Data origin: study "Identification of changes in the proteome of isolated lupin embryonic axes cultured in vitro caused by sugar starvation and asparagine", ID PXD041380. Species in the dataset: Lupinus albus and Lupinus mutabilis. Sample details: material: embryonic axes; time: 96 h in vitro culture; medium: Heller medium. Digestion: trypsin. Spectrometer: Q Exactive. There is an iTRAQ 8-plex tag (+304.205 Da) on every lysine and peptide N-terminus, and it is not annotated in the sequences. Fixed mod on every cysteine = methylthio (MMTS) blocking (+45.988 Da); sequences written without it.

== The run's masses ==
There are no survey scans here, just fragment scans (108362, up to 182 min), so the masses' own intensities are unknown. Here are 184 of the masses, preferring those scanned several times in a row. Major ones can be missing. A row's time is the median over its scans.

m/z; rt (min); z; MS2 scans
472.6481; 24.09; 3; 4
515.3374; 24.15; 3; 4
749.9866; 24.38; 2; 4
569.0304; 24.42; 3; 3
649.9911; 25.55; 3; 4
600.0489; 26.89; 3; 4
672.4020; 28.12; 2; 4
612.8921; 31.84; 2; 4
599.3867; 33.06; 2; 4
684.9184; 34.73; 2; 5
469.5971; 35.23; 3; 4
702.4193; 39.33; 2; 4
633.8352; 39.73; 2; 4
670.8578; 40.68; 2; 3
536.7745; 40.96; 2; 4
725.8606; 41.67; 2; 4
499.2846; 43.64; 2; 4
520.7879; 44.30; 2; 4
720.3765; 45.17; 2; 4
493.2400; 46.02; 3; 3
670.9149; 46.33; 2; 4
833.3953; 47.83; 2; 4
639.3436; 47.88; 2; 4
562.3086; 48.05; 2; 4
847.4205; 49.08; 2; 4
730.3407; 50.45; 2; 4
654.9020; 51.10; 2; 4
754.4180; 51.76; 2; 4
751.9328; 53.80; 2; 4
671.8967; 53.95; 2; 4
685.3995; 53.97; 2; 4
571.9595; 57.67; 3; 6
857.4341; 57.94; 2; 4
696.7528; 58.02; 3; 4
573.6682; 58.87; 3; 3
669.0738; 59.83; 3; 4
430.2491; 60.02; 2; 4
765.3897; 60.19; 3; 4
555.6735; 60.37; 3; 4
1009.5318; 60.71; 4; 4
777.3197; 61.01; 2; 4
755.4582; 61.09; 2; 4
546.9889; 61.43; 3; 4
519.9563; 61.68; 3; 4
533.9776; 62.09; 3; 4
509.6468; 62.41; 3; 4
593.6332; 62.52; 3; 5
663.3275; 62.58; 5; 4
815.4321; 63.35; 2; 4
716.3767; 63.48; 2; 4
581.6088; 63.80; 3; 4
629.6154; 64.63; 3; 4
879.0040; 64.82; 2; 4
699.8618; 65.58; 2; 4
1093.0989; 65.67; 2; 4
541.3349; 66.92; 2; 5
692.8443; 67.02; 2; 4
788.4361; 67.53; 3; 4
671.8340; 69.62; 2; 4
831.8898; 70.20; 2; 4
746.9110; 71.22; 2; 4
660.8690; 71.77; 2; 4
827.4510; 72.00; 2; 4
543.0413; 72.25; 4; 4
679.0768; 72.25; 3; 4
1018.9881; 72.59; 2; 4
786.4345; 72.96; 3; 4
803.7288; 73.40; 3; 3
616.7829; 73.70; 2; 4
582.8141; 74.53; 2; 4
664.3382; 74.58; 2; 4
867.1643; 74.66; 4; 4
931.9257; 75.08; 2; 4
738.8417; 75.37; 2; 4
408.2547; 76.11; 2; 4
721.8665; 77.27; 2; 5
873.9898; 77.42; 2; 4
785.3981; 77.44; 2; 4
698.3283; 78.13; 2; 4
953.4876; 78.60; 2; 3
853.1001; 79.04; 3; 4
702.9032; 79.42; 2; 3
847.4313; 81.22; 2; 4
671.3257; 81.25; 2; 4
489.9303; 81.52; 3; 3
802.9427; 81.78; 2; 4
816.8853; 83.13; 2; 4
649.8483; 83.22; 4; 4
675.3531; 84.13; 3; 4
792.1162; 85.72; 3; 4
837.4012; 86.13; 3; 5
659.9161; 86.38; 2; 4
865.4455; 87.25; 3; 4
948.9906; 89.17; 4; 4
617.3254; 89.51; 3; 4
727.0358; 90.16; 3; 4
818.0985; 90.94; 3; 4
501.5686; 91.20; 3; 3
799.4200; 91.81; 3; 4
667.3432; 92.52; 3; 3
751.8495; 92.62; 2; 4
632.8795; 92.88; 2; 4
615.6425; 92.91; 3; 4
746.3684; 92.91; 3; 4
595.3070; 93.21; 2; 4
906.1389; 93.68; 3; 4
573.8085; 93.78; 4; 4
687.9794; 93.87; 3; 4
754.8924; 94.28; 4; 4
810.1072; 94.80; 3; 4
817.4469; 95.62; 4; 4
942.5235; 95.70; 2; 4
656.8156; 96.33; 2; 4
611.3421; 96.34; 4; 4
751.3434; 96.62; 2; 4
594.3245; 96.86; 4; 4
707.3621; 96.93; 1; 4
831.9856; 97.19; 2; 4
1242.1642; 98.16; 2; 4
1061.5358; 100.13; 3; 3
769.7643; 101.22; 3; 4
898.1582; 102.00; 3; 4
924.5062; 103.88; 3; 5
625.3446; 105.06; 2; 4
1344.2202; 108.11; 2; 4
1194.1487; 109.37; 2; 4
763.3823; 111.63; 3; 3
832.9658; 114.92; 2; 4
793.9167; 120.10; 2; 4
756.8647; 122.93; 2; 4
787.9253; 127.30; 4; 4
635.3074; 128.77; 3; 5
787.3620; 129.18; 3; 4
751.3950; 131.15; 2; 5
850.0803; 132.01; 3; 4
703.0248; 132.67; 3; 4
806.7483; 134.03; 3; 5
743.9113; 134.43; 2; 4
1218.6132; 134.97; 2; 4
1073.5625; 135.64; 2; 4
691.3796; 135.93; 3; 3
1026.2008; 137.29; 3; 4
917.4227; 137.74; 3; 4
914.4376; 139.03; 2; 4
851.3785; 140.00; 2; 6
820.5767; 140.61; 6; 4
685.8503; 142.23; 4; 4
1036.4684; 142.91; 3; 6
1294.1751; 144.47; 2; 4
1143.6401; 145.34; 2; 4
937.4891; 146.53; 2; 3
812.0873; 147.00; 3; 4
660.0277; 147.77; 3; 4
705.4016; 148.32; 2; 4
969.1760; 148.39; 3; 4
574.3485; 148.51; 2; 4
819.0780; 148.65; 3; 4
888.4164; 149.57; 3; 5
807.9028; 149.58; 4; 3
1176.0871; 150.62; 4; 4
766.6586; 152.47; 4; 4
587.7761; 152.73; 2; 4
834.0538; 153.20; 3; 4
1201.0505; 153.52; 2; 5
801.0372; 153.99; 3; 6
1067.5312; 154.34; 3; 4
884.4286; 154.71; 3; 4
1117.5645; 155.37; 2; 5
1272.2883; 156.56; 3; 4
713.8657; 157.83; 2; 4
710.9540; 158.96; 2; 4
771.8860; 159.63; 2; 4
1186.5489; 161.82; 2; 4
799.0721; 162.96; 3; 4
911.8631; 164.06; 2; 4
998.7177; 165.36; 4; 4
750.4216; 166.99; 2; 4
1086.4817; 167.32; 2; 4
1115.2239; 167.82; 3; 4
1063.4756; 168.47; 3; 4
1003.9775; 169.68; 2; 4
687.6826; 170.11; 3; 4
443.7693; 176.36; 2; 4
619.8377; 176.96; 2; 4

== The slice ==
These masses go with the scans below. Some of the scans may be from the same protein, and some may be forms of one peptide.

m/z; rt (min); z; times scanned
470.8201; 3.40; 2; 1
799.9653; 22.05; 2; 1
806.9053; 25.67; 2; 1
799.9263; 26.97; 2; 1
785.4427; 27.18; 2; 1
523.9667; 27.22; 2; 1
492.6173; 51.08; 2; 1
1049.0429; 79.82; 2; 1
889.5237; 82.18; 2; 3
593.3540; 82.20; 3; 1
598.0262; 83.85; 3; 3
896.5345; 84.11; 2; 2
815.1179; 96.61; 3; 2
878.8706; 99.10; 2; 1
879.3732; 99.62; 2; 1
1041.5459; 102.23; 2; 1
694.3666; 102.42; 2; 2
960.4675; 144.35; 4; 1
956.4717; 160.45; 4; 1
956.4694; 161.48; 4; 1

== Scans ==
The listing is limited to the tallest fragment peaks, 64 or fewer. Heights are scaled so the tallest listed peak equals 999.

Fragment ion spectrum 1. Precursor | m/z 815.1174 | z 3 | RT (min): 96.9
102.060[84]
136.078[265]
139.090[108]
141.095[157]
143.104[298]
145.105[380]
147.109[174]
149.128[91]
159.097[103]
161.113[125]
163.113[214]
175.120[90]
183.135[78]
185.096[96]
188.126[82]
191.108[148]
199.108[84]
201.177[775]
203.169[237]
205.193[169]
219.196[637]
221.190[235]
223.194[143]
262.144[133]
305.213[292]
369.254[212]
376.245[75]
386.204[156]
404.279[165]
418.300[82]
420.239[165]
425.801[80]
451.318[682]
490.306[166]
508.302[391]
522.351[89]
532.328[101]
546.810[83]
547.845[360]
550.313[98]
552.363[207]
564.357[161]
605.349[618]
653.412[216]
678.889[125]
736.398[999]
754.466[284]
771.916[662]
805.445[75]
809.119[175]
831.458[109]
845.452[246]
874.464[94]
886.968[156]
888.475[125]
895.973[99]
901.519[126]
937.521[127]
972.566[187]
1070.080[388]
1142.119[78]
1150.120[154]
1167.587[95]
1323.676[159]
Fragment matches:
451.318	y1 +K
552.363	y2 +T
653.412	y3 +T
754.466	y4 +T
901.519	y5 +F
972.566	y6 +A
425.801	b2++ +KL
605.349	b5++ +EDD
678.889	b6++ +F
736.398	b7++ +D
771.916	b8++ +A
845.452	b9++ +F
895.973	b10++ +T
886.968	b10-H2O++
809.119	precursor-H2O+++
305.213	cleaved tag
Top hit: KLEDDFDAFTTTK - 75%

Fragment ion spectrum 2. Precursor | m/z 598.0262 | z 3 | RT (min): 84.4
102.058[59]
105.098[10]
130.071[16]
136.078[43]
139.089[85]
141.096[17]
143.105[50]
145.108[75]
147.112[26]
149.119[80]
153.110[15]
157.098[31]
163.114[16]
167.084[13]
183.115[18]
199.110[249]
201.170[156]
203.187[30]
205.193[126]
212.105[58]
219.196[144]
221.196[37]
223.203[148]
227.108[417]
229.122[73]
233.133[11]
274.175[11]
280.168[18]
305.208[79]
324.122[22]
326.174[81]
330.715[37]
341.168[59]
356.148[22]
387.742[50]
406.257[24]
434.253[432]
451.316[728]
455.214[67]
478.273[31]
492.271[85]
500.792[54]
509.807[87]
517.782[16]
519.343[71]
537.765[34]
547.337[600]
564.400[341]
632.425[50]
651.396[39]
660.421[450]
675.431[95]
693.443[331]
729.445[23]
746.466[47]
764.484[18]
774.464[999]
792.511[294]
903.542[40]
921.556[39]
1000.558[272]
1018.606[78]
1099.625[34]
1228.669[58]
Fragment matches:
451.316	y1 +K
564.400	y2 +I
693.443	y3 +E
792.511	y4 +V
921.556	y5 +E
1018.606	y6 +P
509.807	y6++
434.253	b1 +E
547.337	b2 +L
660.421	b3 +I
774.464	b4 +N
1000.558	b6 +PE
1099.625	b7 +V
1228.669	b8 +E
675.431	y3-H2O
903.542	y5-H2O
406.257	a1
519.343	a2
632.425	a3
746.466	a4
455.214	internal PEVE
Top hit: ELINPEVEIK - 99%

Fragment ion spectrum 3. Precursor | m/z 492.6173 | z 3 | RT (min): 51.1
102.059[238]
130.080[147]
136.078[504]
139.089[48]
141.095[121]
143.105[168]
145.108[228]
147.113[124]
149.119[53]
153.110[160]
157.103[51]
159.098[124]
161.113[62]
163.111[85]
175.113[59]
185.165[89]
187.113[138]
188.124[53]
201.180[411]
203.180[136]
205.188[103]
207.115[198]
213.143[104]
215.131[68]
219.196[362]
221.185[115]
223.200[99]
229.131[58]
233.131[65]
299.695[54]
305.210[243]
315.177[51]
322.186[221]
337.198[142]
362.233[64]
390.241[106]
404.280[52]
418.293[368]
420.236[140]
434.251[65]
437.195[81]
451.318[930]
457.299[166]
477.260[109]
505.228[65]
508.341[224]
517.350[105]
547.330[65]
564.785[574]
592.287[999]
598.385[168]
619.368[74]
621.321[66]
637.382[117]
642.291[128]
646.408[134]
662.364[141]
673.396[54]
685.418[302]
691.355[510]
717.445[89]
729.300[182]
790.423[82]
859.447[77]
Fragment matches:
451.318	y1 +K
598.385	y2 +F
299.695	y2++
685.418	y3 +S
362.233	b1 +G
477.260	b2 +D
592.287	b3 +D
691.355	b4 +V
790.423	b5 +V
859.447	b6-H2O
305.210	cleaved tag
Top hit: GDDVVSFK picked at isotope +1 - 99%

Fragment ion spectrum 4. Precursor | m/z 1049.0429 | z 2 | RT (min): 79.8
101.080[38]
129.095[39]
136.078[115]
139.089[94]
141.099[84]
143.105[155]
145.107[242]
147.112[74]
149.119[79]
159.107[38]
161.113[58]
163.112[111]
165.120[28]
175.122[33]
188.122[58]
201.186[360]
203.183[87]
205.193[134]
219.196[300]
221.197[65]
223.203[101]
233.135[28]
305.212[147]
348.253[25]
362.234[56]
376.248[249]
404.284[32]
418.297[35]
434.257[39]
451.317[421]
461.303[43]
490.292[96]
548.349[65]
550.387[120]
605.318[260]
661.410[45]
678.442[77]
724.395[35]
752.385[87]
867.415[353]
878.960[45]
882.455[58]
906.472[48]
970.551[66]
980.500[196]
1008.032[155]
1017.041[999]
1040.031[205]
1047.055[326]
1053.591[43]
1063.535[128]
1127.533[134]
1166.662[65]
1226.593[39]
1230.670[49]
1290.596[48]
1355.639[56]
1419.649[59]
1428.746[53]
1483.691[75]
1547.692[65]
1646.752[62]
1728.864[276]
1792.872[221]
Fragment matches:
451.317	y1 +K
550.387	y2 +V
678.442	y3 +Q
970.551	y5 +YE
1230.670	y7 +LM[Oxidation]
376.248	b1 +A
490.292	b2 +N
605.318	b3 +D
752.385	b4 +F
867.415	b5 +D
980.500	b6 +L
1127.533	b7 +M[Oxidation]
1290.596	b8 +Y
1419.649	b9 +E
1547.692	b10 +Q
1646.752	b11 +V
661.410	y3-NH3
1053.591	y6-CH4SO
1063.535	b7-CH4SO
1226.593	b8-CH4SO
1355.639	b9-CH4SO
1483.691	b10-CH4SO
348.253	a1
724.395	a4
1017.041	precursor-CH4SO++
1040.031	precursor-H2O++
136.078	imm. Y
305.212	cleaved tag
Top hit: ANDFDLM[Oxidation]YEQVK - 99%

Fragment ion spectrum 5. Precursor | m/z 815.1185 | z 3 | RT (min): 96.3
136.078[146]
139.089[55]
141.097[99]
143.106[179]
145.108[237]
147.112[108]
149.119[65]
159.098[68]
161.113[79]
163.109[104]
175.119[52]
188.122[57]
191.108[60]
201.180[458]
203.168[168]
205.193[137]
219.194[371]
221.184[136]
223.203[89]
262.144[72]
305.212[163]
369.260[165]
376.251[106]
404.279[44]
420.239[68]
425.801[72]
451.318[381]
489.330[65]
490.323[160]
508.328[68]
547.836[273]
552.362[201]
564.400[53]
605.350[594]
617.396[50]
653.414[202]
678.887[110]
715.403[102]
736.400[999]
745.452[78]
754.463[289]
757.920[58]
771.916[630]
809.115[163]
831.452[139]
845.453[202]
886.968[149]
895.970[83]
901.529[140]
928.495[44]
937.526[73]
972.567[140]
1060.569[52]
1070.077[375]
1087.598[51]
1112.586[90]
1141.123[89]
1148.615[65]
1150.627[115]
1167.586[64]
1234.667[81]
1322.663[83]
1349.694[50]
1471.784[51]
Fragment matches:
451.318	y1 +K
552.362	y2 +T
653.414	y3 +T
754.463	y4 +T
901.529	y5 +F
972.567	y6 +A
1087.598	y7 +D
1234.667	y8 +F
1349.694	y9 +D
369.260	b1++ +K
425.801	b2++ +L
490.323	b3++ +E
547.836	b4++ +D
605.350	b5++ +D
678.887	b6++ +F
1471.784	b7 +D
736.400	b7++
771.916	b8++ +A
845.453	b9++ +F
895.970	b10++ +T
886.968	b10-H2O++
809.115	precursor-H2O+++
305.212	cleaved tag
Top hit: KLEDDFDAFTTTK - 75%

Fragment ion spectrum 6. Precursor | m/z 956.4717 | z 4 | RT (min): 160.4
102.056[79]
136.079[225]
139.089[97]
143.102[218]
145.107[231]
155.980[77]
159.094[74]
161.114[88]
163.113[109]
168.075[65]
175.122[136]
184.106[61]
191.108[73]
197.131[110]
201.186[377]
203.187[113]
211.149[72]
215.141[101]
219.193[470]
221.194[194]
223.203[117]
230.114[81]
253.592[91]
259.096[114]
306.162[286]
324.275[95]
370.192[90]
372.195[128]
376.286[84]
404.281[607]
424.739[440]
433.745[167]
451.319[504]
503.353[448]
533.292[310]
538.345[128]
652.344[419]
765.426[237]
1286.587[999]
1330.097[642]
Fragment matches:
175.122	y1 +R
306.162	y2 +M
1286.587	y18++
1330.097	y19++ +S
404.281	b1 +V
503.353	b2 +V
652.344	b3 +C
765.426	b4 +L
376.286	a1
230.114	internal TQ
102.056	imm. E
Top hit: VVCLTQAVSPDELKEDEDYEEIIEDMR - 90%

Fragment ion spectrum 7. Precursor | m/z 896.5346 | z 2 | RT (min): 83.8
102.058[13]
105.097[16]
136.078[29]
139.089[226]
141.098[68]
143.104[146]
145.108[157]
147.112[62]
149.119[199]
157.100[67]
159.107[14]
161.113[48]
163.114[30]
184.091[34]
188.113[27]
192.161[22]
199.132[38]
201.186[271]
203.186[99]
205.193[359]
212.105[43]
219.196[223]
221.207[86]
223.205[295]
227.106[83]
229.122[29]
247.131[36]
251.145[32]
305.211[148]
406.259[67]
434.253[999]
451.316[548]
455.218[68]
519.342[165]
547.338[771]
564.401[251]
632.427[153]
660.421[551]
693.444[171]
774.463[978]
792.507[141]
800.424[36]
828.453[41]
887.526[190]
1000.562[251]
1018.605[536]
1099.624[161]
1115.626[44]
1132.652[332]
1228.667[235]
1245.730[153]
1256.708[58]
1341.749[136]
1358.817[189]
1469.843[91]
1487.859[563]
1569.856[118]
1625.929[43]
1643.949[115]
Same neutral mass as scan 2, in a different charge state. Recurring here: that scan's b6, b7, b8, y1, y2, y3, y4 and y6.
Fragment matches:
451.316	y1 +K
564.401	y2 +I
693.444	y3 +E
792.507	y4 +V
1018.605	y6 +PE
1132.652	y7 +N
1245.730	y8 +I
1358.817	y9 +L
434.253	b1 +E
547.338	b2 +L
660.421	b3 +I
774.463	b4 +N
1000.562	b6 +PE
1099.624	b7 +V
1228.667	b8 +E
1341.749	b9 +I
1115.626	y7-NH3
406.259	a1
519.342	a2
632.427	a3
887.526	precursor-H2O++
305.211	cleaved tag
Top hit: ELINPEVEIK - 99%

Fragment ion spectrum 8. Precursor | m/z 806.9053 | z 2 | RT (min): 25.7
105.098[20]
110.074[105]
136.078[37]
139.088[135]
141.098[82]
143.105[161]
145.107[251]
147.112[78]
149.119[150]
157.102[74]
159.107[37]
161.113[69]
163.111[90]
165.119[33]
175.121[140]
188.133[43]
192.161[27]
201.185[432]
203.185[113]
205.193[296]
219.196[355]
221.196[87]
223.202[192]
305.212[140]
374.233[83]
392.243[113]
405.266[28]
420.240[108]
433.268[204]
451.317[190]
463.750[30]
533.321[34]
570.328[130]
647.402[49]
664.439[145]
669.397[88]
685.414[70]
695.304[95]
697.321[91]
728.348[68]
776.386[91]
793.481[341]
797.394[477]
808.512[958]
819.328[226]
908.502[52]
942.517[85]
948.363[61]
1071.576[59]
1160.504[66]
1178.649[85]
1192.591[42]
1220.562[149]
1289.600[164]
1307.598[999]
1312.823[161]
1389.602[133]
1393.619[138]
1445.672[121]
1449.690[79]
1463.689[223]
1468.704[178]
Fragment matches:
175.121	y1 +R
664.439	y3 +GK
793.481	y4 +E
908.502	y5 +D
1071.576	y6 +Y
1220.562	y7 +C
392.243	b1 +S
819.328	b4 +CYD
948.363	b5 +E
647.402	y3-NH3
797.394	precursor-H2O++
136.078	imm. Y
305.212	cleaved tag
Top hit: SCYDEGKR picked at isotope +1 - 99%

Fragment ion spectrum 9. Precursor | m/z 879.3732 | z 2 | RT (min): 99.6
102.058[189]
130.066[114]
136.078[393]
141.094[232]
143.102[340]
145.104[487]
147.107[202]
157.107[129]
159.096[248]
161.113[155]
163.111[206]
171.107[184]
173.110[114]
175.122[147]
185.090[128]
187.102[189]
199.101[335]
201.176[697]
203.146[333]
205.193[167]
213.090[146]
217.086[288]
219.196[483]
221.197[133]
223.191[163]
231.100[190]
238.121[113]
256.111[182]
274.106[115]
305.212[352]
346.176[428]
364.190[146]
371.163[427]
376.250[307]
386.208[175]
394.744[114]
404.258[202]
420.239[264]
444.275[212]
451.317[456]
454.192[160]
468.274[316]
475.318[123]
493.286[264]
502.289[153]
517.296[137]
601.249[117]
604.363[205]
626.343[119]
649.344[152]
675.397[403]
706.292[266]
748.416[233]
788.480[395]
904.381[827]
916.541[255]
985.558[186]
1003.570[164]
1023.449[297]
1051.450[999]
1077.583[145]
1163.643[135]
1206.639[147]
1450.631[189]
Fragment matches:
706.292	y7
468.274	b1 +Y
626.343	b3 +GT
904.381	b5 +CE
1051.450	b6 +F
1023.449	a6
305.212	cleaved tag
Top hit: YGTCEFPTGDTES picked at isotope +1 - 55%

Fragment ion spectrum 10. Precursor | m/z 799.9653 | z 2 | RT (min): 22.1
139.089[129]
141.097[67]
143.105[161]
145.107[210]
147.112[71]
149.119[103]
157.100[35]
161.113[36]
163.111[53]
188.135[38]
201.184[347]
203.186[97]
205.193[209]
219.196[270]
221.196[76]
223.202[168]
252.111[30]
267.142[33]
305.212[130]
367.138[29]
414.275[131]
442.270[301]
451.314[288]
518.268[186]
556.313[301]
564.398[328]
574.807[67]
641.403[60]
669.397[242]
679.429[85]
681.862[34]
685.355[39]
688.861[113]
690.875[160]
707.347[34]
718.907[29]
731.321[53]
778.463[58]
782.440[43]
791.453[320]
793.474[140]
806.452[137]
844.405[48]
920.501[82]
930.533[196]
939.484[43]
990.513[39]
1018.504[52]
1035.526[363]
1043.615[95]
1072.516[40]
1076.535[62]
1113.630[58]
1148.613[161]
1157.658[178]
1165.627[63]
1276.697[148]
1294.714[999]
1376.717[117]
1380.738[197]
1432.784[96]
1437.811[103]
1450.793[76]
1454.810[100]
Fragment matches:
451.314	y1 +K
564.398	y2 +I
679.429	y3 +D
793.474	y4 +N
930.533	y5 +H
1043.615	y6 +L
1157.658	y7 +N
442.270	b1 +H
556.313	b2 +N
669.397	b3 +L
806.452	b4 +H
920.501	b5 +N
1035.526	b6 +D
518.268	b6++
1148.613	b7 +I
574.807	b7++
1018.504	b6-NH3
414.275	a1
641.403	a3
778.463	a4
791.453	precursor-NH3++
367.138	internal HND
305.212	cleaved tag
Top hit: HNLHNDIK - 99%

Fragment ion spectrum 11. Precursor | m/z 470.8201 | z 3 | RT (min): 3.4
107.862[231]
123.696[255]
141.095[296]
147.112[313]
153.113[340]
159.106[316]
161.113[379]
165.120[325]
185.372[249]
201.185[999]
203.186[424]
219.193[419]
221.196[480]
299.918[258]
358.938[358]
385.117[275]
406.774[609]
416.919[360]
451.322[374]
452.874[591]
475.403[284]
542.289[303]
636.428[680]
Fragment matches: none made
Top hit: unidentified

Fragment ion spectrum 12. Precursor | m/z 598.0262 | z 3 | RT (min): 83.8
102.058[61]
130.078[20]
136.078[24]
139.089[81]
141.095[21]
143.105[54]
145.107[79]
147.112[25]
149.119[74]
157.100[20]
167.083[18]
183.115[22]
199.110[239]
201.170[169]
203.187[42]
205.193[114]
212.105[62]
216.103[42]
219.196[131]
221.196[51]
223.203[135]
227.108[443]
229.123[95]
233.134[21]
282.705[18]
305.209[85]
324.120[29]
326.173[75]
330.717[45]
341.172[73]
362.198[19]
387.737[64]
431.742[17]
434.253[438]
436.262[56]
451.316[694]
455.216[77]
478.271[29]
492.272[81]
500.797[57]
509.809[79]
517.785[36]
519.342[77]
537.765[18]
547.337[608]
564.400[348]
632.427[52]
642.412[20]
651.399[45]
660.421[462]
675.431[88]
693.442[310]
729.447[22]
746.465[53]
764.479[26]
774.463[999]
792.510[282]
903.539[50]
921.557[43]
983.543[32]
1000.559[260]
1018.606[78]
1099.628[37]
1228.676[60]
The same precursor as scan 2. Recurring here: scan 2's b8, y1, y2, y3, y4, y5, y6 and y6++.
Fragment matches:
451.316	y1 +K
564.400	y2 +I
282.705	y2++
693.442	y3 +E
792.510	y4 +V
921.557	y5 +E
1018.606	y6 +P
509.809	y6++
434.253	b1 +E
547.337	b2 +L
660.421	b3 +I
774.463	b4 +N
1000.559	b6 +PE
1099.628	b7 +V
1228.676	b8 +E
675.431	y3-H2O
903.539	y5-H2O
500.797	y6-H2O++
642.412	b3-H2O
519.342	a2
632.427	a3
746.465	a4
455.216	internal PEVE
Top hit: ELINPEVEIK - 99%

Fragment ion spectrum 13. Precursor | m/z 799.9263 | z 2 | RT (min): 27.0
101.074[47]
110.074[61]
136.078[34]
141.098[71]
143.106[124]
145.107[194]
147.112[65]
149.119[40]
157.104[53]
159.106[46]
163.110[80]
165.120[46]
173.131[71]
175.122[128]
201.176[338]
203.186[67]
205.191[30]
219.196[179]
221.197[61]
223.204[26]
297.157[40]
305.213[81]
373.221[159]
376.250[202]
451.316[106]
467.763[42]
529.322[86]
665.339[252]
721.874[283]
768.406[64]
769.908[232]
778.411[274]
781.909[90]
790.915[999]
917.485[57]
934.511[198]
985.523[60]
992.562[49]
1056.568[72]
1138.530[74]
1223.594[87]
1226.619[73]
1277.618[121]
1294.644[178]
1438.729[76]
Fragment matches:
175.122	y1 +R
373.221	y3 +PT
529.322	y4 +R
934.511	y7 +LYE
467.763	y7++
1223.594	y10 +SSD
376.250	b1 +A
665.339	b4 +SSD
778.411	b5 +L
1226.619	b8 +YER
917.485	y7-NH3
790.915	precursor-H2O++
136.078	imm. Y
305.213	cleaved tag
Top hit: ASSDLYERPTR - 99%

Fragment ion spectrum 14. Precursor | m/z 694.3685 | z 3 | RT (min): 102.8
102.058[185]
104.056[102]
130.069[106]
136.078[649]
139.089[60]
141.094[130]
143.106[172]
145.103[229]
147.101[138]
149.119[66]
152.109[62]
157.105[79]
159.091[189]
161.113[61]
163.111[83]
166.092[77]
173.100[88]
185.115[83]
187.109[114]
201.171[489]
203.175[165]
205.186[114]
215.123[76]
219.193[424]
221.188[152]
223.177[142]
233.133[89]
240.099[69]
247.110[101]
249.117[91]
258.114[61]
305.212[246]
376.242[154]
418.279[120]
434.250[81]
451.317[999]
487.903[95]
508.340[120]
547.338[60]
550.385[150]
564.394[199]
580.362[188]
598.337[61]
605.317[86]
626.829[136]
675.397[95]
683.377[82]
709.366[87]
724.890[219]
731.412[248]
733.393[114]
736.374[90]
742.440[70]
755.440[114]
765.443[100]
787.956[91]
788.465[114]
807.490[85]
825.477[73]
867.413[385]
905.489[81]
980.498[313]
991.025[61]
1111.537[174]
Compared with scan 4, the neutral mass is about 15.99 Da lighter. Shared peaks include scan 4's b3, b5, b6, y1 and y2. Moved by the same mass: scan 4's b7 to 1111.537.
Fragment matches:
451.317	y1 +K
550.385	y2 +V
807.490	y4 +EQ
605.317	b3 +AND
867.413	b5 +FD
980.498	b6 +L
1111.537	b7 +M
305.212	cleaved tag
Top hit: ANDFDLMYEQVK - 99%

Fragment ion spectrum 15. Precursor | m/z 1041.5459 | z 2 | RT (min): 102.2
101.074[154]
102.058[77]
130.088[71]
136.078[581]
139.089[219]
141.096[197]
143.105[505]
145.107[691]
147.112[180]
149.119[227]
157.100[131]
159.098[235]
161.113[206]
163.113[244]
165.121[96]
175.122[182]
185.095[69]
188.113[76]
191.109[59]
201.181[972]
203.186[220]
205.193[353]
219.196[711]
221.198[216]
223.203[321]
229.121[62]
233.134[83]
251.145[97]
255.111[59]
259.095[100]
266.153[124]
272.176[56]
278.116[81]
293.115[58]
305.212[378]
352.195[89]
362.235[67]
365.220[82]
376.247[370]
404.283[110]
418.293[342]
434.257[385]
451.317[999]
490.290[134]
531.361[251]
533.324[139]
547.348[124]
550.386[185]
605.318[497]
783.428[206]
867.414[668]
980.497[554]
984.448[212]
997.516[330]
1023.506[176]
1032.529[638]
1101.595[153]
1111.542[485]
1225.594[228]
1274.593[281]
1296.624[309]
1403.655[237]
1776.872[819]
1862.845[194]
Fragment matches:
451.317	y1 +K
550.386	y2 +V
1101.595	y6
376.247	b1 +A
490.290	b2 +N
605.318	b3 +D
867.414	b5 +FD
980.497	b6 +L
1111.542	b7 +M
1274.593	b8 +Y
1403.655	b9 +E
1032.529	precursor-NH3++
136.078	imm. Y
305.212	cleaved tag
Top hit: ANDFDLMYEQVK picked at isotope +1 - 99%

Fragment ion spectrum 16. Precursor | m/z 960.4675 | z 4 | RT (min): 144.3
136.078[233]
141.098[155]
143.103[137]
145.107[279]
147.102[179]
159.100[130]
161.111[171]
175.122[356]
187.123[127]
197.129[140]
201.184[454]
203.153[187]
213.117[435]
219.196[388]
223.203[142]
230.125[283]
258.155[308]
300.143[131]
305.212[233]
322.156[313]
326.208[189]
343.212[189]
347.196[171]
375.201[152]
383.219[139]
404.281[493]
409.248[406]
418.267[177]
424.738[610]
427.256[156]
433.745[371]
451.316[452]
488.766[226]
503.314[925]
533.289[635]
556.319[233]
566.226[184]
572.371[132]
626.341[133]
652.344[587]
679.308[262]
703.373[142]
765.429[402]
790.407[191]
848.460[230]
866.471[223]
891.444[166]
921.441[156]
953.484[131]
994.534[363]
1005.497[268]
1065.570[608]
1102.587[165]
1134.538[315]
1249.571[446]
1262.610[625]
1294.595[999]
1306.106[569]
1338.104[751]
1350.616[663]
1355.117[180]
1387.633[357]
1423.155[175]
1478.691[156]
Compared with scan 6, this peptide measures about 15.98 Da heavier. The peaks in common include scan 6's b1, b3, b4 and y1. Moved by the same mass, divided by the ion's charge: scan 6's y18++ to 1294.595, y19++ to 1338.104.
Fragment matches:
175.122	y1 +R
322.156	y2 +M[Oxidation]
566.226	y4 +ED
679.308	y5 +I
921.441	y7 +EI
1294.595	y18++
1338.104	y19++ +S
1387.633	y20++ +V
1423.155	y21++ +A
404.281	b1 +V
652.344	b3 +VC
765.429	b4 +L
866.471	b5 +T
994.534	b6 +Q
1065.570	b7 +A
258.155	y2-CH4SO
1306.106	y19-CH4SO++
1478.691	y22-NH3++
848.460	b5-H2O
136.078	imm. Y
305.212	cleaved tag
Top hit: VVCLTQAVSPDELKEDEDYEEIIEDM[Oxidation]R - 99%

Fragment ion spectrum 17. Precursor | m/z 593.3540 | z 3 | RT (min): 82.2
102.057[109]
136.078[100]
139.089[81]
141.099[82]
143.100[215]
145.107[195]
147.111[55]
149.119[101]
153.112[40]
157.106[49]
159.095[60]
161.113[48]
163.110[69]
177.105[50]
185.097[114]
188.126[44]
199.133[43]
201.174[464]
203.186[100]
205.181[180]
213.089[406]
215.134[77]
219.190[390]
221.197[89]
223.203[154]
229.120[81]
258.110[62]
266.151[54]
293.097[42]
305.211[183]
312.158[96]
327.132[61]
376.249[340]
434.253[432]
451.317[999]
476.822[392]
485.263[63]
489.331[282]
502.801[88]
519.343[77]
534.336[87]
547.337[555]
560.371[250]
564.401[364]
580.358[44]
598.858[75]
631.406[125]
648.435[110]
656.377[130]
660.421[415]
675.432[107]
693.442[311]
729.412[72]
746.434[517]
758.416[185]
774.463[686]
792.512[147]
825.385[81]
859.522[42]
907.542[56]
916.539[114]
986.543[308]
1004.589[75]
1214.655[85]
Fragment matches:
451.317	y1 +K
564.401	y2 +I
693.442	y3 +E
792.512	y4 +V
907.542	y5 +D
1004.589	y6 +P
502.801	y6++
434.253	b1 +E
547.337	b2 +L
660.421	b3 +I
774.463	b4 +N
986.543	b6 +PD
1214.655	b8 +VE
675.432	y3-H2O
519.343	a2
305.211	cleaved tag
Top hit: ELINPDVEIK - 99%

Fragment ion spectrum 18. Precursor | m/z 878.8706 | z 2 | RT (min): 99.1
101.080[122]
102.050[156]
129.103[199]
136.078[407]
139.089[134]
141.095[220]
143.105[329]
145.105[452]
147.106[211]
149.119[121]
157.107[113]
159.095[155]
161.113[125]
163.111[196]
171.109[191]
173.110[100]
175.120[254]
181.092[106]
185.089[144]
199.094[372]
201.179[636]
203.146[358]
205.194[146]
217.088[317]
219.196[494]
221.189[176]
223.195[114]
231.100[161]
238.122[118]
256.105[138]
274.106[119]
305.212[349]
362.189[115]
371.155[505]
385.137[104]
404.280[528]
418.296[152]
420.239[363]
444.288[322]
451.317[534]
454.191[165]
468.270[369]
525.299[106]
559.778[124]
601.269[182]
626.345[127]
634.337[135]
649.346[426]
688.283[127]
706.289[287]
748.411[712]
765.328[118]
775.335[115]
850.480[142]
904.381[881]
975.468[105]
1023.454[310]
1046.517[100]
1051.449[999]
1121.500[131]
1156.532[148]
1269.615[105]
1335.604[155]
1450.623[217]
Fragment matches:
706.289	y7
468.270	b1 +Y
525.299	b2 +G
626.345	b3 +T
775.335	b4 +C
904.381	b5 +E
1051.449	b6 +F
688.283	y7-H2O
1023.454	a6
371.155	internal PTGD
136.078	imm. Y
305.212	cleaved tag
Top hit: YGTCEFPTGDTES - 99%
Probable second peptide in the scan: DVDEINGCDIGVR/2 at m/z 877.92, with y4 444.288, b3 634.337, y10 1121.500, y12 1335.604

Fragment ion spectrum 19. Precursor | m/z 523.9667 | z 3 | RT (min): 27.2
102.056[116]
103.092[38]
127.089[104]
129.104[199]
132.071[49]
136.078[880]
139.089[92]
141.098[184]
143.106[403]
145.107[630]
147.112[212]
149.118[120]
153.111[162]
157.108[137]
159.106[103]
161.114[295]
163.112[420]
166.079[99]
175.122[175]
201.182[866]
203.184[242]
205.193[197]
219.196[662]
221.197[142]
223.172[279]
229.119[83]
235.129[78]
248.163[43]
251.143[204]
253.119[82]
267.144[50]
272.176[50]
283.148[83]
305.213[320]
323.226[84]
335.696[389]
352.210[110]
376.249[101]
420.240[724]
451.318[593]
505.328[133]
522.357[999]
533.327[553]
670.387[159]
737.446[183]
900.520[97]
Fragment matches:
451.318	y1 +K
522.357	y2 +A
737.446	y4 +SQ
900.520	y5 +Y
420.240	b1 +D
533.327	b2 +L
670.387	b3 +H
335.696	b3++
505.328	a2
136.078	imm. Y
305.213	cleaved tag
Top hit: DLHYSQAK - 50% or DIHYSQAK - 50%
The I/L forms fit the peaks equally well.

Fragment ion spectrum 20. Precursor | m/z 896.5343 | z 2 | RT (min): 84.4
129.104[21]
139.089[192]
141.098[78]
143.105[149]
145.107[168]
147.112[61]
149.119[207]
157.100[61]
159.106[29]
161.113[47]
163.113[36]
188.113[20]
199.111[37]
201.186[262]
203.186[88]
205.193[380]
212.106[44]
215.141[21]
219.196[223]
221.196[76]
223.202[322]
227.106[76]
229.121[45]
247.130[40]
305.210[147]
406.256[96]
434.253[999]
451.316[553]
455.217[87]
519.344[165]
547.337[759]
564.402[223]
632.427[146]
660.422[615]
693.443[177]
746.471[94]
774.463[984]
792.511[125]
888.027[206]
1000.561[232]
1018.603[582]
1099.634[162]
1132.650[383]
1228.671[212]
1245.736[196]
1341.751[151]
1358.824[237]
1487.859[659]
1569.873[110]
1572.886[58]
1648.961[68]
Same precursor as scan 7. The peaks in common include scan 7's y1, y2, y3, y4, y6, y7, y8 and y9.
Fragment matches:
451.316	y1 +K
564.402	y2 +I
693.443	y3 +E
792.511	y4 +V
1018.603	y6 +PE
1132.650	y7 +N
1245.736	y8 +I
1358.824	y9 +L
434.253	b1 +E
547.337	b2 +L
660.422	b3 +I
774.463	b4 +N
1000.561	b6 +PE
1099.634	b7 +V
1228.671	b8 +E
1341.751	b9 +I
406.256	a1
519.344	a2
632.427	a3
746.471	a4
888.027	precursor-NH3++
305.210	cleaved tag
Top hit: ELINPEVEIK - 99%

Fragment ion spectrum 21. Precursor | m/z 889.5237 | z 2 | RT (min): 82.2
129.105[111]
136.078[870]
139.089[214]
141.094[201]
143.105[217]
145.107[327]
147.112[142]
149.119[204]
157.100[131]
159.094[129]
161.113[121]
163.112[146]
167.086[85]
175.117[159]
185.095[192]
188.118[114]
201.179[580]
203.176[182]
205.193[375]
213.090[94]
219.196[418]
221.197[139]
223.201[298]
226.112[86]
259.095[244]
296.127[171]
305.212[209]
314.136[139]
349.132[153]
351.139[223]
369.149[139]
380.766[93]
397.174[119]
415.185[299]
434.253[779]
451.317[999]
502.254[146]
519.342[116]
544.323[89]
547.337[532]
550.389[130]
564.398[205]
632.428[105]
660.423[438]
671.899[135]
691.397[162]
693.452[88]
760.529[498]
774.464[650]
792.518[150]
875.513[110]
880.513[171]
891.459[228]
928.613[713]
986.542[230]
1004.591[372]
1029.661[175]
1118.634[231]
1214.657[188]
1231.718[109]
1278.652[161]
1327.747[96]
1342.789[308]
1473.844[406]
The same neutral mass as scan 17, in a different charge state and at about the same time. Recurring here: that scan's b4, b6, b8, y1, y2, y3, y4 and y6.
Fragment matches:
451.317	y1 +K
564.398	y2 +I
693.452	y3 +E
792.518	y4 +V
1004.591	y6 +PD
1118.634	y7 +N
1231.718	y8 +I
434.253	b1 +E
547.337	b2 +L
660.423	b3 +I
774.464	b4 +N
986.542	b6 +PD
1214.657	b8 +VE
1327.747	b9 +I
519.342	a2
632.428	a3
880.513	precursor-H2O++
305.212	cleaved tag
Top hit: ELINPDVEIK - 90%

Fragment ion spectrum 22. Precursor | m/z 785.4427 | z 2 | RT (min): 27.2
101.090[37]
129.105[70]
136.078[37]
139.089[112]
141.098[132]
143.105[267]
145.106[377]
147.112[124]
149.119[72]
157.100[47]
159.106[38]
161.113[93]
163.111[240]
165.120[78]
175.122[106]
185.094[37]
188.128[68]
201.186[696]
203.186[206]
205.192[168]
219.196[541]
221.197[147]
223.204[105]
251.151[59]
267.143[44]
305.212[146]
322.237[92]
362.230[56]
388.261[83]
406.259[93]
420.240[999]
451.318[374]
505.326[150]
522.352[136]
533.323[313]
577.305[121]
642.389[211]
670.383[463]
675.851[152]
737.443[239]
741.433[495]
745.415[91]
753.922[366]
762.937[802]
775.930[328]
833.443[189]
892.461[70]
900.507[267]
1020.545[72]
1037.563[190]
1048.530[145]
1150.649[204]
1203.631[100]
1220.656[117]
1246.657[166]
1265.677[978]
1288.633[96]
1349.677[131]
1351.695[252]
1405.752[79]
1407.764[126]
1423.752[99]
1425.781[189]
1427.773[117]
Fragment matches:
451.318	y1 +K
522.352	y2 +A
737.443	y4 +SQ
900.507	y5 +Y
1037.563	y6 +H
1150.649	y7 +L
420.240	b1 +D
533.323	b2 +L
670.383	b3 +H
833.443	b4 +Y
1048.530	b6 +SQ
1020.545	y6-NH3
505.326	a2
642.389	a3
305.212	cleaved tag
Top hit: DLHYSQAK - 50% or DIHYSQAK - 50%
The I/L forms fit the peaks equally well.

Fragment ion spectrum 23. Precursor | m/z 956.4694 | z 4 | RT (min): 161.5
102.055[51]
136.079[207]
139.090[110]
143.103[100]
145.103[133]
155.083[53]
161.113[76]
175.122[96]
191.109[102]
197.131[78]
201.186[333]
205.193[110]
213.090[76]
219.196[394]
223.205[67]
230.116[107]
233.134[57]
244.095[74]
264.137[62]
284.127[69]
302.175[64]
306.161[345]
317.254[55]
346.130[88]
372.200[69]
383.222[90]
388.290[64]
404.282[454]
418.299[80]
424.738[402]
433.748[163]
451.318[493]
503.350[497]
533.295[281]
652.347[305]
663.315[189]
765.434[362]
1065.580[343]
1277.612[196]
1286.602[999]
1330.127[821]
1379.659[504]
The same precursor as scan 6. Shared peaks include scan 6's b1, b2, b3, b4, y1, y2, y18++ and y19++.
Fragment matches:
175.122	y1 +R
306.161	y2 +M
663.315	y5 +IED
1286.602	y18++
1330.127	y19++ +S
1379.659	y20++ +V
404.282	b1 +V
503.350	b2 +V
652.347	b3 +C
765.434	b4 +L
1065.580	b7 +TQA
1277.612	y18-H2O++
213.090	internal PD
230.116	internal TQ
102.055	imm. E
136.079	imm. Y
Top hit: VVCLTQAVSPDELKEDEDYEEIIEDMR - 90%

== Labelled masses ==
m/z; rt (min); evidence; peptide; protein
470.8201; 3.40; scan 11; unknown; -
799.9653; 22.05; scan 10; HNLHNDIK; glucan endo-1,3-beta-D-glucosidase (A0A6A4PXC6)
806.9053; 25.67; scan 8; SCYDEGKR picked at isotope +1; UDP-glucuronate decarboxylase (A0A6A5PP89)
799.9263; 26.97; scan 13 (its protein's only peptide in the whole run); ASSDLYERPTR; DUF7792 domain-containing protein (A0A6A5MSX3) (rests on one peptide)
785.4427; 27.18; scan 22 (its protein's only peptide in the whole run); DLHYSQAK (I or L uncertain); Cystathionine beta-lyase, chloroplastic (A0A6A4NEY9) (rests on one peptide)
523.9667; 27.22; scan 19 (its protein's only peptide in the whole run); DLHYSQAK (I or L uncertain); Cystathionine beta-lyase, chloroplastic (A0A6A4NEY9) (rests on one peptide)
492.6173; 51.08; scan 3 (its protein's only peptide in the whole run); GDDVVSFK picked at isotope +1; Putative lysophospholipase (A0A6A4NCL3) (rests on one peptide)
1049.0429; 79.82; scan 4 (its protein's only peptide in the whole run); ANDFDLM[Oxidation]YEQVK; Phosphoribulokinase (A0A6A4QIF4) (rests on one peptide)
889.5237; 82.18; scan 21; ELINPDVEIK; UDP-glucuronate decarboxylase (A0A6A5PP89)
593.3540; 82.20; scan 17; ELINPDVEIK; UDP-glucuronate decarboxylase (A0A6A5PP89)
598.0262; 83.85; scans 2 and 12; ELINPEVEIK; a variant or close relative of UDP-glucuronate decarboxylase (A0A6A5PP89)
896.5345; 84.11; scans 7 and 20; ELINPEVEIK; a variant or close relative of UDP-glucuronate decarboxylase (A0A6A5PP89)
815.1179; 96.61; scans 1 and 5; KLEDDFDAFTTTK (uncertain); -
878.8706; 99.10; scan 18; YGTCEFPTGDTES; glucan endo-1,3-beta-D-glucosidase (A0A6A4PXC6)
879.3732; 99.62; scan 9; YGTCEFPTGDTES picked at isotope +1 (uncertain); glucan endo-1,3-beta-D-glucosidase (A0A6A4PXC6), if the peptide is right
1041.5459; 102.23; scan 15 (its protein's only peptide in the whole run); ANDFDLMYEQVK picked at isotope +1; Phosphoribulokinase (A0A6A4QIF4) (rests on one peptide)
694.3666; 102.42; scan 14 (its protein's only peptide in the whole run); ANDFDLMYEQVK; Phosphoribulokinase (A0A6A4QIF4) (rests on one peptide)
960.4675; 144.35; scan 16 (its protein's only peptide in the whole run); VVCLTQAVSPDELKEDEDYEEIIEDM[Oxidation]R; Splicing factor U2af large subunit (A0A6A4R1Z0) (rests on one peptide)
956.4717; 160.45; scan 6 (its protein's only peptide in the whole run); VVCLTQAVSPDELKEDEDYEEIIEDMR; Splicing factor U2af large subunit (A0A6A4R1Z0) (rests on one peptide)
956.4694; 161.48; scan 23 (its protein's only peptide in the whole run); VVCLTQAVSPDELKEDEDYEEIIEDMR; Splicing factor U2af large subunit (A0A6A4R1Z0) (rests on one peptide)

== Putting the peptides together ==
- Scans 2, 7, 8, 12, 17, 20 and 21: 3 peptides of UDP-glucuronate decarboxylase (Lalb_Chr01g0003751, A0A6A5PP89, Lupinus albus) or of its close relatives.
- Scans 10 and 18: 2 peptides of glucan endo-1,3-beta-D-glucosidase (Lalb_Chr10g0105611, A0A6A4PXC6, Lupinus albus). These scans cover residues 167-174 and 487-499 of its 499 residues. Scan 9 may belong here too.